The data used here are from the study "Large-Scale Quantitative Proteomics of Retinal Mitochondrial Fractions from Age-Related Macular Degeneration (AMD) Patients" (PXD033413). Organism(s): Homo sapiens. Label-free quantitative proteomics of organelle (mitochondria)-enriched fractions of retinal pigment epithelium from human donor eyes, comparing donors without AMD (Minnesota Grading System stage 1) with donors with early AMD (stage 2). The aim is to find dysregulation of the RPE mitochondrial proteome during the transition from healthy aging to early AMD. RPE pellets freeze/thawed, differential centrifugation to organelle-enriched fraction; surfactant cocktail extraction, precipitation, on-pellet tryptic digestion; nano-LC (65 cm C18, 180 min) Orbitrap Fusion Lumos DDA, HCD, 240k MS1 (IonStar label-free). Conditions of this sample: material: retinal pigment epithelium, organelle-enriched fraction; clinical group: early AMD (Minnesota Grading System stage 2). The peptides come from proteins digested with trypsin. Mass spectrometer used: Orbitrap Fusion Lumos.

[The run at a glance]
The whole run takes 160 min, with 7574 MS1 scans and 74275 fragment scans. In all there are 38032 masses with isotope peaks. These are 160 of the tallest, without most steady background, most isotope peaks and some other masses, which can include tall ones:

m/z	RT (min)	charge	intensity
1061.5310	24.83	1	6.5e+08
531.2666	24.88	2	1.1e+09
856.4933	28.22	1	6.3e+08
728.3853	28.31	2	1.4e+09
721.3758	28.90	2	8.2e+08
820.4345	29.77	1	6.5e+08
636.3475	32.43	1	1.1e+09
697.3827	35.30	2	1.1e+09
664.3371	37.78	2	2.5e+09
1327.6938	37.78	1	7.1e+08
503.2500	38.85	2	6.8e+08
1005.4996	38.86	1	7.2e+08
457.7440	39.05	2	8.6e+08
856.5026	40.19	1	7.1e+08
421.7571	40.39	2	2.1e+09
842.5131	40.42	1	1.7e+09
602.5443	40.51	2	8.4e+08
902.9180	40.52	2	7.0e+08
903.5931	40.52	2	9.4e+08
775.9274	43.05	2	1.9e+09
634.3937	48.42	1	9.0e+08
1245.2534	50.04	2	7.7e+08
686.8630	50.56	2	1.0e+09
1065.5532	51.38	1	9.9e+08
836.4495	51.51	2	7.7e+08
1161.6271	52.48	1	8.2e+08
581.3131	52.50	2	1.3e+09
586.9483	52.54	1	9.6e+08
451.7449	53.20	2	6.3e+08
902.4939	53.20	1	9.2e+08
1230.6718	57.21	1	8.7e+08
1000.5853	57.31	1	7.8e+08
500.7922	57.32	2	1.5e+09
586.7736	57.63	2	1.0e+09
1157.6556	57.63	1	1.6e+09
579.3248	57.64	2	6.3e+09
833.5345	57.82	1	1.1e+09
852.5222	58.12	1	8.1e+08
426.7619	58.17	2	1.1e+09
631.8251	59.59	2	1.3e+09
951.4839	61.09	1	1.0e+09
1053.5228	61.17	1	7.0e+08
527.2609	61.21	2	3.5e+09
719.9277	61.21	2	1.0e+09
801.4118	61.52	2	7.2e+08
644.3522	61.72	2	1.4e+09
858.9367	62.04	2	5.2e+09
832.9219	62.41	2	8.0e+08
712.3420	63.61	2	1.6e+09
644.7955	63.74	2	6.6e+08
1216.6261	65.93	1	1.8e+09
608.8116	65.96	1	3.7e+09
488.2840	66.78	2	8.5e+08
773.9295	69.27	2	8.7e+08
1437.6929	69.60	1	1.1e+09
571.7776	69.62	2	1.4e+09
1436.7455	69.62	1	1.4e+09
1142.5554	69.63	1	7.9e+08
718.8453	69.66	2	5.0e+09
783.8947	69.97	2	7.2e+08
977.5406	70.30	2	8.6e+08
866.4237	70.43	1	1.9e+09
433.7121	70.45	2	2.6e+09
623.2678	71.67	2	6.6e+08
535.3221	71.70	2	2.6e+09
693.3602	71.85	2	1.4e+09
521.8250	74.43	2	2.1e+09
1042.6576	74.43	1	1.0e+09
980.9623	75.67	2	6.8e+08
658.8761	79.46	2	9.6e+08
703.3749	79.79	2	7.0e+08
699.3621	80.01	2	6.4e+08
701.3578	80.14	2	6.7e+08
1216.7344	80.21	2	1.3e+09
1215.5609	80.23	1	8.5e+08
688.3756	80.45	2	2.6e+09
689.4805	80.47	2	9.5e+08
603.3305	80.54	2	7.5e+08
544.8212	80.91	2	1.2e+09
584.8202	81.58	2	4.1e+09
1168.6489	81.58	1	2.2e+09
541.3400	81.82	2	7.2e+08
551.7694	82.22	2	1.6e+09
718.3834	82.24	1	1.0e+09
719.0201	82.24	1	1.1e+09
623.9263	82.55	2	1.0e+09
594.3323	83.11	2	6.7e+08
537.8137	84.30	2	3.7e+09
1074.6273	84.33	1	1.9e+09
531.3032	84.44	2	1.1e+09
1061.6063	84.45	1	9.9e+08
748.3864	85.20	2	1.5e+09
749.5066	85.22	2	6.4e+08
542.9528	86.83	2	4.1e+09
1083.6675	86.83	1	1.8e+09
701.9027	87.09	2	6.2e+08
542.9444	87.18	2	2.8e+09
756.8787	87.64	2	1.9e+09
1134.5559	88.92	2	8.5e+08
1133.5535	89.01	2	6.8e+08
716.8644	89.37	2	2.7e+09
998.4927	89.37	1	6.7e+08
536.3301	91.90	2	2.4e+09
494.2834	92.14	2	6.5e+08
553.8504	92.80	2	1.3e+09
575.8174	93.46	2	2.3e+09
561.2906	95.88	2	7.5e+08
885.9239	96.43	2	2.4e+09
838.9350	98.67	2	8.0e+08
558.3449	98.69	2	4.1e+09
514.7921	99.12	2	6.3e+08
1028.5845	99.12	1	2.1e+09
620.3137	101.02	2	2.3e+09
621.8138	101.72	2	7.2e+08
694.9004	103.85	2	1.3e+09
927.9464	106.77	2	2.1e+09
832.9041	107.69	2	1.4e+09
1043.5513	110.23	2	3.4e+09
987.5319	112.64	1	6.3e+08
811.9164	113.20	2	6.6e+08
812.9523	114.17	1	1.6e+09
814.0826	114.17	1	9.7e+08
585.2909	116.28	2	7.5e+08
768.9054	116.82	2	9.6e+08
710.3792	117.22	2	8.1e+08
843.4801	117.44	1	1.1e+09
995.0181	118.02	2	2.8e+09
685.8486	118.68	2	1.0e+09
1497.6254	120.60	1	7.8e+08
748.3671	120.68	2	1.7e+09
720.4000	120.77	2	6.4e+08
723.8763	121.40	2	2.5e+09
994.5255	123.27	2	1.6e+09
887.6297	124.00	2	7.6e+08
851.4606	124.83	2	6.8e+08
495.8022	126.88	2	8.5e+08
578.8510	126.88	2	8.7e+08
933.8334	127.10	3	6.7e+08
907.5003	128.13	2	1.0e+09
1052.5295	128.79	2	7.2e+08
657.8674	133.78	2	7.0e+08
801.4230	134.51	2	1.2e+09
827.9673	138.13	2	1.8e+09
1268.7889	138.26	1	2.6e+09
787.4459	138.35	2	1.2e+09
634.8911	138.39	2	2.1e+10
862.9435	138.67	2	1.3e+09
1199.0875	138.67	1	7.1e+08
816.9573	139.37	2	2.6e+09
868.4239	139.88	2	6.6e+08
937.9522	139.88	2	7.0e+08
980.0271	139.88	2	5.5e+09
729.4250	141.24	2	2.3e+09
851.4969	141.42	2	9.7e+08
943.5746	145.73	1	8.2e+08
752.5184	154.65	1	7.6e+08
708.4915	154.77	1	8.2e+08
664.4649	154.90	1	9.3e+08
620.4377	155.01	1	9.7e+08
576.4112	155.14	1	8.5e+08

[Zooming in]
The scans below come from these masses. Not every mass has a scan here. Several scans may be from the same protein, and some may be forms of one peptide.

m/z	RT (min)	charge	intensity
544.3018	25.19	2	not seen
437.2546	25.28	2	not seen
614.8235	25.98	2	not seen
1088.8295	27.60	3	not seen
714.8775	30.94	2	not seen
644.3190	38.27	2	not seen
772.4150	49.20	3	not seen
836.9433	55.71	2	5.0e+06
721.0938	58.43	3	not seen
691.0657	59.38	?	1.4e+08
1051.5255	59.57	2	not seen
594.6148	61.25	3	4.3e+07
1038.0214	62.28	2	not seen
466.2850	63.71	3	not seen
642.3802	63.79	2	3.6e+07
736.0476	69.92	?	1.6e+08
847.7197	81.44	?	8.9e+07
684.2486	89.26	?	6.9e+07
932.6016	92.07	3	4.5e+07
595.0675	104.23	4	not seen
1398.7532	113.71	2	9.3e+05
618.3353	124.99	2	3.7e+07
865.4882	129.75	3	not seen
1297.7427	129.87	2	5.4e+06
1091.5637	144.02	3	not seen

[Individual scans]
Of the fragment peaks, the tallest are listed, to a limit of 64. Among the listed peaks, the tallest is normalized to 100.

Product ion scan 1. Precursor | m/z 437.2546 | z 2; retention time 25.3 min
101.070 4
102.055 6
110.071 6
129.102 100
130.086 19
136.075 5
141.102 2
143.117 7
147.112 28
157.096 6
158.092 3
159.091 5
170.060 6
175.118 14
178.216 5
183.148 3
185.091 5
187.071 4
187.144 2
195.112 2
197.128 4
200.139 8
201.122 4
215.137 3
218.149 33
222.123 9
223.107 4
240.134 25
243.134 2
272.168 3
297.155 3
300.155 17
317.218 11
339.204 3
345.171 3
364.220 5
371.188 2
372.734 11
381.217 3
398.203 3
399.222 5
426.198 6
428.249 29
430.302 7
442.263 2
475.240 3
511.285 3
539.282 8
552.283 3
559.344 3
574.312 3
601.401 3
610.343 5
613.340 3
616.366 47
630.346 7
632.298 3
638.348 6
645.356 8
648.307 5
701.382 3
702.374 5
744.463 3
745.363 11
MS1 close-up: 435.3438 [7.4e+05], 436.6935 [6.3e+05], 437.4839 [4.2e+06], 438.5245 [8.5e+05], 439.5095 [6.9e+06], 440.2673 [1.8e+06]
Sequence: EKGELVAK
Assignment confidence: 99%
Other contenders: none close
Interpreted peaks:
102.055  a1
129.102  y1-H2O
130.086  y1-NH3
147.112  y1
187.071  internal GE
200.139  y2-H2O
201.122  y2-NH3
215.137  internal EL-CO
218.149  y2
240.134  b2-H2O
243.134  internal EL
297.155  b3-H2O
300.155  internal GEL
317.218  y3
364.220  y7-NH3 2+
372.734  y7 2+
399.222  internal GELV
426.198  b4-H2O
428.249  prec-H2O 2+
430.302  y4
539.282  b5-H2O
559.344  y5
616.366  y6
638.348  b6-H2O
744.463  y7

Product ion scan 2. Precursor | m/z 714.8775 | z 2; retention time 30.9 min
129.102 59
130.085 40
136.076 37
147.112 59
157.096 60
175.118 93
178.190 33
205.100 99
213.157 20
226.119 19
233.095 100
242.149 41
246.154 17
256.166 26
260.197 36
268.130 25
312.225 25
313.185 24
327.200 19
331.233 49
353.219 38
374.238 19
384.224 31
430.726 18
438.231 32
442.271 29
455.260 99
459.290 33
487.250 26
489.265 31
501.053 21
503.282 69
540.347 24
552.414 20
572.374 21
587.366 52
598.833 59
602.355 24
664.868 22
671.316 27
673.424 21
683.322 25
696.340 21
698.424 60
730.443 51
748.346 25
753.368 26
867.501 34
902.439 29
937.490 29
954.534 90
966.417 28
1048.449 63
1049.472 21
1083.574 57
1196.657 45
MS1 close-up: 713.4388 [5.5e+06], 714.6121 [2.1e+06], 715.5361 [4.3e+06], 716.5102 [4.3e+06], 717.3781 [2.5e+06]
Sequence: TMLESHKLDNIK
Assignment confidence: 99%
Other contenders: none close
Interpreted peaks:
129.102  y1-H2O
130.085  y1-NH3
147.112  y1
205.100  a2
233.095  b2
260.197  y2
374.238  y3
489.265  y4
598.833  y10 2+
730.443  y6
867.501  y7
954.534  y8
1083.574  y9
1196.657  y10

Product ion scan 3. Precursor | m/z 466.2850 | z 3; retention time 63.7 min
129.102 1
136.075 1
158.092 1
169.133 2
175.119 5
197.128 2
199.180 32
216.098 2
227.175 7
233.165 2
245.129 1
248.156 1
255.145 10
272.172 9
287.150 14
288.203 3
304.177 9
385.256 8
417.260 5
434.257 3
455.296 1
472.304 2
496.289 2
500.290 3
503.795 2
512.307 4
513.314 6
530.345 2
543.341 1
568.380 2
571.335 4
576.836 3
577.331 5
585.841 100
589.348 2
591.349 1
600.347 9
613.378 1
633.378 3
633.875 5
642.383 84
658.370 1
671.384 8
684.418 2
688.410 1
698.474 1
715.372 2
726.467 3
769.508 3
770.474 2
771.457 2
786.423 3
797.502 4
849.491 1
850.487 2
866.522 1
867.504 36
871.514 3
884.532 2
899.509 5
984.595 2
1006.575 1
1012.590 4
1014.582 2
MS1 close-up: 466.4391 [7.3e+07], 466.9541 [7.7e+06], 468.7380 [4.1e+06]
Sequence: ILFRPVASQLPR
Assignment confidence: 99%
Other contenders: none close
Interpreted peaks:
158.092  y1-NH3
169.133  internal PV-CO
175.119  y1
197.128  internal PV
199.180  a2
216.098  internal SQ
227.175  b2
255.145  y2-NH3
272.172  y2
304.177  internal FR
385.256  y3
417.260  internal LFR
434.257  y8 2+
496.289  y4-NH3
503.795  y9-NH3 2+
512.307  y9 2+
513.314  y4
530.345  b4
576.836  y10-H2O 2+
577.331  y10-NH3 2+
585.841  y10 2+
600.347  y5
633.378  y11-H2O 2+
633.875  y11-NH3 2+
642.383  y11 2+
671.384  y6
698.474  a6
726.467  b6
769.508  a7
797.502  b7
849.491  y8-H2O
866.522  b8-H2O
867.504  y8
884.532  b8
984.595  a9
1006.575  y9-NH3
1012.590  b9

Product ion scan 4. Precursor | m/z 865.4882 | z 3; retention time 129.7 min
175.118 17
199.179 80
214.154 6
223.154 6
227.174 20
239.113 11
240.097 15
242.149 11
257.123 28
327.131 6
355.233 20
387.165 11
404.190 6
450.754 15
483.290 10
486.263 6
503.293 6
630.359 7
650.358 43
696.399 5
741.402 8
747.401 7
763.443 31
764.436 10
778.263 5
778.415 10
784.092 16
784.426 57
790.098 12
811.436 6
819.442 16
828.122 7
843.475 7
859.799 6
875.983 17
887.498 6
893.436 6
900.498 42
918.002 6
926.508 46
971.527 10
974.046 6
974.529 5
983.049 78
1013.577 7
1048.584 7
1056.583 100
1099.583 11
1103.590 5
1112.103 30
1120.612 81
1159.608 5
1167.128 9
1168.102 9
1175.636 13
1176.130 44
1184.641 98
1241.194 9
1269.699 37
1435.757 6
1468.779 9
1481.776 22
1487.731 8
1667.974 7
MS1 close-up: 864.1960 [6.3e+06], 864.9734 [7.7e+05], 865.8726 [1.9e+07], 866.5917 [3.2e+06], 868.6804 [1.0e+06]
Sequence: LIQQFLTLRPDQQLHIFNTLR
Assignment confidence: 99%
Other contenders: none close
Interpreted peaks:
175.118  y1
199.179  a2
214.154  internal IQ-CO
227.174  b2
242.149  internal IQ
257.123  internal QQ
355.233  b3
404.190  internal QQF
450.754  y7 2+
483.290  b4
486.263  y4-NH3
503.293  y4
630.359  b5
650.358  y5
763.443  y6
790.098  y19 3+
819.442  y13 2+
875.983  y14 2+
900.498  y7
918.002  y15-NH3 2+
926.508  y15 2+
974.046  y16-H2O 2+
974.529  y16-NH3 2+
983.049  y16 2+
1013.577  y8
1056.583  y17 2+
1112.103  y18-NH3 2+
1120.612  y18 2+
1175.636  y19-H2O 2+
1176.130  y19-NH3 2+
1184.641  y19 2+
1241.194  y20 2+
1269.699  y10
1481.776  y12

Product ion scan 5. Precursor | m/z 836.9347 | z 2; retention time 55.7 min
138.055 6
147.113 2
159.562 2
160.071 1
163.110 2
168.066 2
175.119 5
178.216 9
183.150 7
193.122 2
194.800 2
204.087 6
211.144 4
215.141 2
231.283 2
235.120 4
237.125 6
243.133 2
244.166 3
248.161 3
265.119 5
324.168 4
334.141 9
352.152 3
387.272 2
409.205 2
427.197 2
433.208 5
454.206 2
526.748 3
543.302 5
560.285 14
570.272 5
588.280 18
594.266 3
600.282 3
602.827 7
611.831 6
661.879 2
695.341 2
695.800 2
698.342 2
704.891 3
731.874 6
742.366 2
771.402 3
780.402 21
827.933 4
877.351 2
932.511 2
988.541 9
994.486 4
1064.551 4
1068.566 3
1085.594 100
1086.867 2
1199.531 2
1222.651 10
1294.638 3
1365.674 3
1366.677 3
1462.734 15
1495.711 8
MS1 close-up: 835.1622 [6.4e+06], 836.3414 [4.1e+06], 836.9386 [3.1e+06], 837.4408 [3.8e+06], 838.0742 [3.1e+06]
Sequence: TYSVHPGTVQSELVR
Assignment confidence: 99%
Other contenders: none close
Interpreted peaks:
175.119  y1
215.141  internal EL-CO
235.120  internal HP
237.125  a2
243.133  internal EL
265.119  b2
324.168  internal SVH
334.141  b3-H2O
352.152  b3
387.272  y3
433.208  b4-H2O
543.302  y10 2+
560.285  a5
570.272  b5-H2O
588.280  b5
602.827  y11-H2O 2+
611.831  y11 2+
704.891  y13 2+
827.933  prec-H2O 2+
988.541  y9
1068.566  y10-NH3
1085.594  y10
1222.651  y11

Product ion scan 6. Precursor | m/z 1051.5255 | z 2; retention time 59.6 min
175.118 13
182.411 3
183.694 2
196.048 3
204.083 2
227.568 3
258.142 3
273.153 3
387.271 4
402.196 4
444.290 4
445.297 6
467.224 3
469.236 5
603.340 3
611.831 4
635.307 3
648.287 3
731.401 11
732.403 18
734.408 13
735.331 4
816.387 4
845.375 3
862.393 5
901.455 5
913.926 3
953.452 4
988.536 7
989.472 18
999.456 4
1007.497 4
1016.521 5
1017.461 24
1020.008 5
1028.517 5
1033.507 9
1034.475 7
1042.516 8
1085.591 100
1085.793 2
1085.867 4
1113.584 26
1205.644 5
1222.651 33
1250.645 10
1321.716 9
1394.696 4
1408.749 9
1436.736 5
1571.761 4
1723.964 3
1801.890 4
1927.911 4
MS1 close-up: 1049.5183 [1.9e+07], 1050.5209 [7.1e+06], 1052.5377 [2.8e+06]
Relative to scan 5, the neutral mass is about 429.18 Da heavier. Recurring here: scan 5's y1, y3, y9, y10, y11 and y11 2+. Shifted by that mass: that scan's b5 to 1017.461 (b10 here).
Sequence: GSGVTTYS[Formyl]VHPGTVQSELVR
Assignment confidence: 75%
Other contenders: GSGVTT[Formyl]YSVHPGTVQSELVR (10%)
Same sequence; the site is what is uncertain.
Interpreted peaks (first sequence):
175.118  y1
258.142  internal GVT
387.271  y3
402.196  b5
603.340  y5
611.831  y11 2+
648.287  b7-H2O
731.401  y6
862.393  b9-H2O
901.455  y16 2+
988.536  y9
999.456  b10-H2O
1017.461  b10
1042.516  prec-H2O 2+
1085.591  y10
1222.651  y11
1321.716  y12
1436.736  y13
1801.890  y16
1927.911  b19

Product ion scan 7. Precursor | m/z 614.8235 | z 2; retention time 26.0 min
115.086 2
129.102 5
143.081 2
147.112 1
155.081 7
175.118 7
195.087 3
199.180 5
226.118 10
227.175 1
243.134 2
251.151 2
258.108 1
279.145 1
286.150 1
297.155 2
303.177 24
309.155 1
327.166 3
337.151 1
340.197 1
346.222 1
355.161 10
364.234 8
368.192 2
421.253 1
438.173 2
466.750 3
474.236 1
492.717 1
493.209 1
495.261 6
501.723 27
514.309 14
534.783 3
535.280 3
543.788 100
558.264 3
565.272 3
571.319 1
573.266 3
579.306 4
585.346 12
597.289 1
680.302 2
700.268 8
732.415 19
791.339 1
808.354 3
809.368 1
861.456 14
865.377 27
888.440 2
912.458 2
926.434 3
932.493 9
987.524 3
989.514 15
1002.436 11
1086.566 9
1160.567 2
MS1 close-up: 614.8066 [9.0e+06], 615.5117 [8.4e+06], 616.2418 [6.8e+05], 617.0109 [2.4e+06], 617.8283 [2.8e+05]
Sequence: AAPGAEFAPNKR
Assignment confidence: 99%
Other contenders: none close
Interpreted peaks:
115.086  a2
143.081  b2
155.081  internal PG
175.118  y1
226.118  internal APG
258.108  internal GAE
279.145  b4-H2O
297.155  b4
340.197  a5
355.161  internal PGAE
368.192  b5
466.750  y8 2+
495.261  y9 2+
514.309  y4
534.783  y10-H2O 2+
535.280  y10-H2O 2+ isotope
543.788  y10 2+
573.266  internal PGAEFA
579.306  y11 2+
585.346  y5
732.415  y6
861.456  y7
926.434  b10
932.493  y8
989.514  y9
1086.566  y10

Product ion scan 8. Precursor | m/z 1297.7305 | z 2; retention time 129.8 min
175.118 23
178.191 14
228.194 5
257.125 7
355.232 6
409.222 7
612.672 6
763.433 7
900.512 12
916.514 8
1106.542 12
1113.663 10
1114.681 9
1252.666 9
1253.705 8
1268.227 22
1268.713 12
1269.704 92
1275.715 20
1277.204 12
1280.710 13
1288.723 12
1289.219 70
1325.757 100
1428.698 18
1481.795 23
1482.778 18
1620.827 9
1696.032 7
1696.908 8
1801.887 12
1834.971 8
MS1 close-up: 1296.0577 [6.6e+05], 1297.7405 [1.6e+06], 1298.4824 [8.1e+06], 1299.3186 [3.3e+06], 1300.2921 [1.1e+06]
The same neutral mass as scan 4, in a different charge state and at about the same time. Recurring here: scan 4's b3, y1, y6, y7, y10 and y12.
Sequence: LIQQFLTLRPDQQLHIFNTLR
Assignment confidence: 90%
Other contenders: none close
Interpreted peaks:
175.118  y1
257.125  internal QQ
355.232  b3
763.433  y6
900.512  y7
916.514  b15 2+
1113.663  b9
1252.666  y10-NH3
1269.704  y10
1288.723  prec-H2O 2+
1289.219  prec-NH3 2+
1325.757  b11
1481.795  y12
1834.971  y15-NH3

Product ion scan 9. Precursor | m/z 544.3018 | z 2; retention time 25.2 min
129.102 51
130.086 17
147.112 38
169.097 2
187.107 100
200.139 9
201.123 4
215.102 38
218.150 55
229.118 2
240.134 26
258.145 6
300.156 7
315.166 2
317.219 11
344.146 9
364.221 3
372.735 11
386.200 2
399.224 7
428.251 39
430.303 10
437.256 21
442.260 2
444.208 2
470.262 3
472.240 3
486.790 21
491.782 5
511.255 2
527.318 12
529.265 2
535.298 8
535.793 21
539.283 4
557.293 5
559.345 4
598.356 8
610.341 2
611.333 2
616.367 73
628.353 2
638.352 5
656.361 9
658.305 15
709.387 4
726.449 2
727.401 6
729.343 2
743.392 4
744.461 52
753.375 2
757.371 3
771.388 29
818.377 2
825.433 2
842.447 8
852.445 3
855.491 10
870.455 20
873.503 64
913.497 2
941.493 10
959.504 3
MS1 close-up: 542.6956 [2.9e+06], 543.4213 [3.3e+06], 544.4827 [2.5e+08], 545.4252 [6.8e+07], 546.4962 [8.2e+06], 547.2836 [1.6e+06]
Compared with scan 1, this peptide measures about 214.09 Da heavier. Shared peaks include scan 1's y1, y2, y3, y4, y5, y6, y7 and y7 2+.
Sequence: DVEKGELVAK
Assignment confidence: 99%
Other contenders: none close
Interpreted peaks:
129.102  y1-H2O
130.086  y1-NH3
147.112  y1
187.107  a2
200.139  y2-H2O
201.123  y2-NH3
215.102  b2
218.150  y2
229.118  internal VE
240.134  internal EK-H2O
258.145  internal EK
300.156  internal GEL
315.166  internal EKG
317.219  y3
344.146  b3
364.221  y7-NH3 2+
372.735  y7 2+
386.200  b7 2+
399.224  internal GELV
428.251  y8-H2O 2+
430.303  y4
437.256  y8 2+
444.208  internal EKGE
472.240  b4
486.790  y9 2+
511.255  b5-H2O
529.265  b5
535.298  prec-H2O 2+
535.793  prec-NH3 2+
559.345  y5
598.356  y6-H2O
616.367  y6
658.305  b6
726.449  y7-H2O
743.392  a7
744.461  y7
753.375  b7-H2O
771.388  b7
852.445  b8-H2O
855.491  y8-H2O
870.455  b8
873.503  y8
913.497  a9
941.493  b9

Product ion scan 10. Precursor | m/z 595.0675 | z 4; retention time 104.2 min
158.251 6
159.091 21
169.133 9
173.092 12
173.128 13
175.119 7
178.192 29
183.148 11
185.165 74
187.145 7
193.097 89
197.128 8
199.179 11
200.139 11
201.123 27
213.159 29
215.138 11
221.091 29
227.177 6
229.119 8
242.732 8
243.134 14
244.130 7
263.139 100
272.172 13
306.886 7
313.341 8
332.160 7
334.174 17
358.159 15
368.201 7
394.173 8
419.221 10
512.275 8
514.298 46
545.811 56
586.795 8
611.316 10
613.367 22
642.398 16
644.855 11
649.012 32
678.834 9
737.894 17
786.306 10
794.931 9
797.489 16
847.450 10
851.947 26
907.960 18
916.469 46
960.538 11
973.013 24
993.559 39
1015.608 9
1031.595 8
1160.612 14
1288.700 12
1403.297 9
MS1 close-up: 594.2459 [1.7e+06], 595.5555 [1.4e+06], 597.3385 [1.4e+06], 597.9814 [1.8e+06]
Sequence: GYIVIEDLWKENFQKPGNVK
Assignment confidence: 99%
Other contenders: none close
Interpreted peaks:
159.091  W immonium
193.097  a2
221.091  b2
334.174  b3
358.159  internal IED
514.298  y5
611.316  y15 3+
642.398  y6
644.855  y11 2+
649.012  y16 3+
737.894  y12 2+
851.947  y14 2+
907.960  y15-NH3 2+
916.469  y15 2+
973.013  y16 2+
1160.612  y10
1288.700  y11

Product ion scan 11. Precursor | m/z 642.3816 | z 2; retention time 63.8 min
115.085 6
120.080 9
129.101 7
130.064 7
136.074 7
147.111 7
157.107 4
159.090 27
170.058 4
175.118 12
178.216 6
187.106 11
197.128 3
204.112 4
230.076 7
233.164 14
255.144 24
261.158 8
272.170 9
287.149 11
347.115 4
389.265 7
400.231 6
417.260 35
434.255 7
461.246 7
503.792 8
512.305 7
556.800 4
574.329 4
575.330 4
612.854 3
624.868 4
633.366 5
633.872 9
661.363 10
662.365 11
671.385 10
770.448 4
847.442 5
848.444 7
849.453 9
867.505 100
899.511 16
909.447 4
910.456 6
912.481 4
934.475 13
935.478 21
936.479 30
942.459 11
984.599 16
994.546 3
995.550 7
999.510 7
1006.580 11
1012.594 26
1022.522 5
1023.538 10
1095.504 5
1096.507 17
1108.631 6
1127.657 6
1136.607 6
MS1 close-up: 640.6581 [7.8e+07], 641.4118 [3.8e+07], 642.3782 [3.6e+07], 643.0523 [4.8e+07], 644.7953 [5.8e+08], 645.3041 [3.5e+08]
Against scan 3, this peptide measures about 113.08 Da lighter. Recurring here: that scan's y1, y2, y6, y8, y8 2+ and y9 2+. Moved by the same mass: scan 3's b4 to 417.260 (b3 here), b9 to 899.511 (b8 here).
Sequence: LFRPVASQLPR
Assignment confidence: 99%
Other contenders: none close
Interpreted peaks:
120.080  F immonium
157.107  y1-H2O
175.118  y1
197.128  internal PV
233.164  a2
255.144  y2-NH3
261.158  b2
272.170  y2
389.265  a3
400.231  b3-NH3
417.260  b3
434.255  y8 2+
503.792  y9-NH3 2+
512.305  y9 2+
633.366  prec-H2O 2+
633.872  prec-NH3 2+
671.385  y6
770.448  y7
867.505  y8
899.511  b8
984.599  a9
995.550  b9-NH3
1006.580  y9-NH3
1012.594  b9

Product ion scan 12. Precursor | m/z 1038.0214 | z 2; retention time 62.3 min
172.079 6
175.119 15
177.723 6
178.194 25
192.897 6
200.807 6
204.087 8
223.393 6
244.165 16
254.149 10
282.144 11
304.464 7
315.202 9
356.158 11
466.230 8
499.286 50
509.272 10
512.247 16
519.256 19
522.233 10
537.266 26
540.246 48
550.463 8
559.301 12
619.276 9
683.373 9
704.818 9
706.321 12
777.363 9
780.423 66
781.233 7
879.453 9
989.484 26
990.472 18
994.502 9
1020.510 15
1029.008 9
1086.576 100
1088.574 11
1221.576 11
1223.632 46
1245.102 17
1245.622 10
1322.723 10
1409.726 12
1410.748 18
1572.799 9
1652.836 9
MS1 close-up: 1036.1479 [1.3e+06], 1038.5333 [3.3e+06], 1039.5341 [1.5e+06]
Sequence: GSGVTTYSVHPGTVQ[Deamidated]SELVR
Assignment confidence: 75%
Other contenders: something unlisted (25%)
Interpreted peaks:
175.119  y1
499.286  y4-NH3
879.453  y16-NH3 2+
989.484  b10
1029.008  prec-H2O 2+
1086.576  y10
1223.632  y11
1322.723  y12
1409.726  y13
1572.799  y14

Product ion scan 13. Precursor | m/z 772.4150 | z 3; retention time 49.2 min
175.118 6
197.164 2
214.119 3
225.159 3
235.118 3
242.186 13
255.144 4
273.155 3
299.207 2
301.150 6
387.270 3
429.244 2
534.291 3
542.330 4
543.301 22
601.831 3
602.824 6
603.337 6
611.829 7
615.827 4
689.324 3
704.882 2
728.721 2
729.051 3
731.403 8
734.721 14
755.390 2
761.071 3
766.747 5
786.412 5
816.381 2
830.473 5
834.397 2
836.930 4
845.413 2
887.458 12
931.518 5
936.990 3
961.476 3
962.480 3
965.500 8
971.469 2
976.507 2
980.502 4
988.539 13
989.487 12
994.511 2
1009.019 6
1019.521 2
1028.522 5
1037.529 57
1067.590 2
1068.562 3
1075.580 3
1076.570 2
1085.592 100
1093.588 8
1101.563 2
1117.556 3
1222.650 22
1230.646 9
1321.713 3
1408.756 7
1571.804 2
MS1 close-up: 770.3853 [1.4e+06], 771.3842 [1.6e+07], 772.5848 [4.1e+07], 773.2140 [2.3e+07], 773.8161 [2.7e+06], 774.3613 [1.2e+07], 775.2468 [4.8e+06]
Compared with scan 5, this peptide measures about 642.37 Da heavier. Recurring here: scan 5's y1, y3, y9, y10, y10 2+, y11, y11 2+ and y13 2+. Moved by the same mass: scan 5's b3 to 994.511 (b10 here), b5 to 1230.646 (b12 here).
Sequence: LKGSGVTTYSVHPGTVQSELVR
Assignment confidence: 99%
Other contenders: none close
Interpreted peaks:
175.118  y1
225.159  b2-NH3
235.118  internal HP
242.186  b2
255.144  internal KGS-H2O
273.155  internal KGS
299.207  b3
301.150  internal GSGV
387.270  y3
534.291  y10-H2O 2+
542.330  b6
543.301  y10 2+
602.824  y11-H2O 2+
611.829  y11 2+
615.827  b12 2+
704.882  y13 2+
731.403  y6
734.721  y21 3+
766.747  prec-NH3 3+
786.412  y14 2+
830.473  y7
836.930  y15 2+
887.458  y16 2+
931.518  y8
936.990  y17 2+
965.500  y18 2+
976.507  b10-H2O
988.539  y9
994.511  b10
1009.019  y19 2+
1028.522  y20-H2O 2+
1037.529  y20 2+
1067.590  y10-H2O
1068.562  y10-NH3
1075.580  b11-H2O
1076.570  b11-NH3
1085.592  y10
1093.588  b11
1222.650  y11
1230.646  b12
1321.713  y12
1408.756  y13
1571.804  y14

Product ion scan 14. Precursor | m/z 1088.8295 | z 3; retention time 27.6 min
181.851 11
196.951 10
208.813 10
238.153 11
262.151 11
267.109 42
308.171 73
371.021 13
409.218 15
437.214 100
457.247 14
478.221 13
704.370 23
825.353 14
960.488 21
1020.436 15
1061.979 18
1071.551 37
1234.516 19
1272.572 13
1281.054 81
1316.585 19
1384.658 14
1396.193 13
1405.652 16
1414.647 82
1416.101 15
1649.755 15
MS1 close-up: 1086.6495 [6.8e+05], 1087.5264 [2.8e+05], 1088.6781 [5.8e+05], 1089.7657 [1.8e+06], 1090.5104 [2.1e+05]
Sequence: VAHEPVAPPEDKESESEAKVDGETASD[Dehydrated]SESR
Assignment confidence: 20%
Other contenders: VAHEPVAPPEDKESESEAKVDGET[Dehydrated]ASDSESR (10%); VAHEPVAPPEDKESESEAKVDGETAS[Dehydrated]DSESR (5%); something unlisted (65%)
Same sequence; the site is what is uncertain.
Interpreted peaks (first sequence):
262.151  y2
267.109  internal HE
308.171  b3
409.218  a4
437.214  b4
478.221  y4
704.370  b7
825.353  y16 2+
1020.436  y10
1061.979  y20 2+
1234.516  y12
1281.054  y24 2+
1316.585  y25 2+
1405.652  y27-H2O 2+
1414.647  y27 2+
1649.755  y16

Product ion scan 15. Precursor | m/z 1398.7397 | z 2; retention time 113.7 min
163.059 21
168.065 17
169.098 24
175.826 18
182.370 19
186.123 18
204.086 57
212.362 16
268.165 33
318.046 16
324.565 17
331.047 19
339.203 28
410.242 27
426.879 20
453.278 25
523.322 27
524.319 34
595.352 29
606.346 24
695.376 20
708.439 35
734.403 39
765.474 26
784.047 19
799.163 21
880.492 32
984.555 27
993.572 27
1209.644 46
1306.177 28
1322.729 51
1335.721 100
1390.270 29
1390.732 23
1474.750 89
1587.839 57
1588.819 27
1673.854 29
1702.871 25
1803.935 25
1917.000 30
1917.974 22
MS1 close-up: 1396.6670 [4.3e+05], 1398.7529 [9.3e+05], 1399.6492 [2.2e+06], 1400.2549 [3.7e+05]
Sequence: GKPAVAALGDLTDLPTYEHIQTALSSK
Assignment confidence: 99%
Other contenders: none close
Interpreted peaks:
169.098  b2-NH3
186.123  b2
268.165  internal PAV
339.203  internal PAVA
410.242  internal PAVAA
453.278  b5
523.322  internal PAVAAL
524.319  b6
595.352  b7
606.346  y6
708.439  b8
734.403  y7
880.492  b10
984.555  y9
993.572  b11
1209.644  b13
1306.177  y25 2+
1322.729  b14
1474.750  y13
1587.839  y14
1702.871  y15
1803.935  y16
1917.000  y17

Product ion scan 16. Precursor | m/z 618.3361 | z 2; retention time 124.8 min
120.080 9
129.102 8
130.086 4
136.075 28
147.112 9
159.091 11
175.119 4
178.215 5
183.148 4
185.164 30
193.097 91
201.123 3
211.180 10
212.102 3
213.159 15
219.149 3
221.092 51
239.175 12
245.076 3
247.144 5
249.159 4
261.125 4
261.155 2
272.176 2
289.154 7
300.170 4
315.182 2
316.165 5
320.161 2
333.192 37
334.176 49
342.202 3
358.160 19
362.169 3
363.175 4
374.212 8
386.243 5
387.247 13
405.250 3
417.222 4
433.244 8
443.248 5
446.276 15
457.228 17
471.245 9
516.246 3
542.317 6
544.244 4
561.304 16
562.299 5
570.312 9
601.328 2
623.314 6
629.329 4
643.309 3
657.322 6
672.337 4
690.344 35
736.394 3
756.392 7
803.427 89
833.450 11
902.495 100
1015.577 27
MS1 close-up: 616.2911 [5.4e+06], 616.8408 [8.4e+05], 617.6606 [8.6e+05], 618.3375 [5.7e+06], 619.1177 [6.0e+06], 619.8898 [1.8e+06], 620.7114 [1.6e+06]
Compared with scan 10, this peptide measures about 1141.58 Da lighter. Shared peaks include scan 10's b2 and b3. Shifted by that mass: scan 10's y11 to 147.112 (y1 here).
Sequence: GYIVIEDLWK
Assignment confidence: 99%
Other contenders: none close
Interpreted peaks:
129.102  y1-H2O
130.086  y1-NH3
136.075  Y immonium
147.112  y1
159.091  W immonium
185.164  internal IV-CO
193.097  a2
213.159  internal IV
221.092  b2
245.076  internal ED
272.176  internal LW-CO
300.170  internal LW
315.182  y2-H2O
316.165  b3-H2O
333.192  y2
334.176  b3
342.202  internal VIE
358.160  internal IED
405.250  a4
433.244  b4
446.276  y3
457.228  internal VIED
471.245  internal IEDL
561.304  y4
672.337  y5-H2O
690.344  y5
803.427  y6
902.495  y7
1015.577  y8

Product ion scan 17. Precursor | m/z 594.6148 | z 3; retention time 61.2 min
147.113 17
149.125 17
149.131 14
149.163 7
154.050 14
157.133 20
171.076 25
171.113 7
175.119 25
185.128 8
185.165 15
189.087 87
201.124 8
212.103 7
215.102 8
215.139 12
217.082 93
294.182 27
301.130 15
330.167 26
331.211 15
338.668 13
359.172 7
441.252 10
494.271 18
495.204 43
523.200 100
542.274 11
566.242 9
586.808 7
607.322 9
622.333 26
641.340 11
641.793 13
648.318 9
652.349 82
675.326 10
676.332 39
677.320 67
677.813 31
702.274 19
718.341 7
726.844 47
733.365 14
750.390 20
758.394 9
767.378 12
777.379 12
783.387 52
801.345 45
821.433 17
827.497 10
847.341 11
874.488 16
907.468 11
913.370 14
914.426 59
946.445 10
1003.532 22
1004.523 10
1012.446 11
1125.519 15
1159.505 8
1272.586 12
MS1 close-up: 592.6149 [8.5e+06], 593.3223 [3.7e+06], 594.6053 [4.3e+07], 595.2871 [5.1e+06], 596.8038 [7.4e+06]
Sequence: SELVADREDDPNFFK
Assignment confidence: 99%
Other contenders: none close
Interpreted peaks:
147.113  y1
189.087  a2
217.082  b2
294.182  y2
330.167  b3
359.172  internal PNF
441.252  y3
641.793  y10 2+
652.349  y5
677.320  y11 2+
718.341  y12-NH3 2+
726.844  y12 2+
767.378  y6
783.387  y13 2+

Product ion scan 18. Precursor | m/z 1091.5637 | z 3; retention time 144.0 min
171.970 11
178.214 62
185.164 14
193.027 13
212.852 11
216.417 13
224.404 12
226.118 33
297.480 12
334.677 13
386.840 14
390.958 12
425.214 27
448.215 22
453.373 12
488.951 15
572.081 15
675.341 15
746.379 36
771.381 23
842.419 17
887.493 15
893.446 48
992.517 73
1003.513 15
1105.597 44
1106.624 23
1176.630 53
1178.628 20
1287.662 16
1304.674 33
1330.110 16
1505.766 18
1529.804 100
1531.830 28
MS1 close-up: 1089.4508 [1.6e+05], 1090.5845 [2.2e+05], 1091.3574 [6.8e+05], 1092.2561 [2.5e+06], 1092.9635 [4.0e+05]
Sequence: LVYPPGFMGLAASLYYPQQAIVFAQVSGER
Assignment confidence: 90%
Other contenders: none close
Interpreted peaks:
185.164  a2
226.118  internal PQ
425.214  internal PQQA
448.215  y4
675.341  y6
746.379  y7
893.446  y8
992.517  y9
1105.597  y10
1176.630  y11
1287.662  y12-NH3
1304.674  b13
1529.804  y14

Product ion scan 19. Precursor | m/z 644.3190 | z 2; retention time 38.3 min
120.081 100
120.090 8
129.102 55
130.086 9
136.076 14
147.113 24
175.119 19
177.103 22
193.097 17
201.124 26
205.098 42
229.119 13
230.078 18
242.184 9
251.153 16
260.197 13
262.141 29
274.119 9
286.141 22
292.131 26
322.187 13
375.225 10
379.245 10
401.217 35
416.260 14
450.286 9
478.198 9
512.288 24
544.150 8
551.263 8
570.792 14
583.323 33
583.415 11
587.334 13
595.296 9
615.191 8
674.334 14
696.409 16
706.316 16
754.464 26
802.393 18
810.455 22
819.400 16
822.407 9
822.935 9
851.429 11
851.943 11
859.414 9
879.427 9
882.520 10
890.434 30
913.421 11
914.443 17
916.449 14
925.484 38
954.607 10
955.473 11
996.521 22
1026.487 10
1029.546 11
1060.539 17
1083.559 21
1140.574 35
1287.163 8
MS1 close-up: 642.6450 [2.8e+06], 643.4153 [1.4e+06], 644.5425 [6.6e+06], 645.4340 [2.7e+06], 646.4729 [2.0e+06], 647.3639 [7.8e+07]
Sequence: FGSADNIAHLKD
Assignment confidence: 99%
Other contenders: none close
Interpreted peaks:
120.081  F immonium
177.103  a2
205.098  b2
230.078  internal DN
251.153  internal HL
262.141  y2
274.119  b3-H2O
292.131  b3
375.225  y3
379.245  internal HLK
450.286  internal AHLK
478.198  b5
512.288  y4
570.792  y11 2+
583.323  y5
696.409  y6
810.455  y7
913.421  b9
925.484  y8
996.521  y9
1083.559  y10
1140.574  y11

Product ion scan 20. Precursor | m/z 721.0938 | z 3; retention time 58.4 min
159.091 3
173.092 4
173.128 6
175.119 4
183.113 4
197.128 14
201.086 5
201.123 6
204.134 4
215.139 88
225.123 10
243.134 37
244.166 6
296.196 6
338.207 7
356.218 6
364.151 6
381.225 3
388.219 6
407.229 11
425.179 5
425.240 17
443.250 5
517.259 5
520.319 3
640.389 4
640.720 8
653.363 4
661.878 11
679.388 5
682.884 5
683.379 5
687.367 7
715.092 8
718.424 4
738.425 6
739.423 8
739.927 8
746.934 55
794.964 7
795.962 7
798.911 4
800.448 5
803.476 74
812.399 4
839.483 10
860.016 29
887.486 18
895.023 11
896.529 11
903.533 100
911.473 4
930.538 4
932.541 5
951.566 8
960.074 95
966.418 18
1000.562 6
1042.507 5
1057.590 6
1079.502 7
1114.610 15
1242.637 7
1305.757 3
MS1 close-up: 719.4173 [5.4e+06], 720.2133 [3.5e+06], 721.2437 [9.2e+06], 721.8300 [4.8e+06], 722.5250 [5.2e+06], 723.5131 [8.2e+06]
Sequence: EILSILGLPHRPRPHLQGK
Assignment confidence: 99%
Other contenders: none close
Interpreted peaks:
173.128  internal LS-CO
183.113  internal LS-H2O
201.123  internal LS
204.134  y2
215.139  a2
225.123  b2-H2O
243.134  b2
338.207  b3-H2O
356.218  b3
425.240  b4-H2O
443.250  b4
640.389  y17 3+
653.363  y11-NH3 2+
661.878  y11 2+
679.388  y6
715.092  prec-H2O 3+
718.424  y12 2+
738.425  y13-NH3 2+
746.934  y13 2+
794.964  y14-NH3 2+
803.476  y14 2+
860.016  y15 2+
895.023  y16-NH3 2+
903.533  y16 2+
932.541  y8
951.566  y17-NH3 2+
960.074  y17 2+

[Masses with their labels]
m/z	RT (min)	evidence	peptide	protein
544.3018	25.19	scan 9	DVEKGELVAK	RDH11
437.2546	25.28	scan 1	EKGELVAK	RDH11
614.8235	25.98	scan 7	AAPGAEFAPNKR	NONO
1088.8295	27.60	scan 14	VAHEPVAPPEDKESESEAKVDGETASD[Dehydrated]SESR (only a guess)	CDS2, if the peptide is right
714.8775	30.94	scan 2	TMLESHKLDNIK	MCUR1
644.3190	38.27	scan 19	FGSADNIAHLKD	TMCC2
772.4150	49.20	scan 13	LKGSGVTTYSVHPGTVQSELVR	RDH11
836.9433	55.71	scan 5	TYSVHPGTVQSELVR	RDH11
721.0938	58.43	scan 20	EILSILGLPHRPRPHLQGK	BMP7
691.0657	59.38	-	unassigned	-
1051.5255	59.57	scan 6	GSGVTTYS[Formyl]VHPGTVQSELVR (site uncertain)	RDH11
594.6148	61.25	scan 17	SELVADREDDPNFFK	GLUD2
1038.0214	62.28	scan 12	GSGVTTYSVHPGTVQ[Deamidated]SELVR (uncertain)	RDH11, if the peptide is right
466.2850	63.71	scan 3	ILFRPVASQLPR	PHB1
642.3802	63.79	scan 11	LFRPVASQLPR	PHB1
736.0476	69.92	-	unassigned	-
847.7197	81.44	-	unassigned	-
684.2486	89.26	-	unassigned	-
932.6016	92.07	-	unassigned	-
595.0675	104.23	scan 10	GYIVIEDLWKENFQKPGNVK	APOO
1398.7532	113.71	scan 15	GKPAVAALGDLTDLPTYEHIQTALSSK	PMPCA
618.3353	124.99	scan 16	GYIVIEDLWK	APOO
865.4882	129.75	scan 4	LIQQFLTLRPDQQLHIFNTLR	CDS2
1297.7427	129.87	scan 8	LIQQFLTLRPDQQLHIFNTLR	CDS2
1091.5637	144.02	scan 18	LVYPPGFMGLAASLYYPQQAIVFAQVSGER	APOO

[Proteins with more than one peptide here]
- Scans 1, 5, 6, 9 and 13: 5 peptides of Retinol dehydrogenase 11 (RDH11, Q8TC12). These scans cover residues 74-83 and 220-241 of its 318 residues. Scan 12 may belong here too.
- Scans 3 and 11: 2 peptides of Prohibitin 1 (PHB1, P35232). These scans cover residues 94-105 of its 272 residues.
- Scans 10, 16 and 18: 3 peptides of MICOS complex subunit MIC26 (APOO, Q9BUR5). These scans cover residues 136-165 and 173-192 of its 198 residues.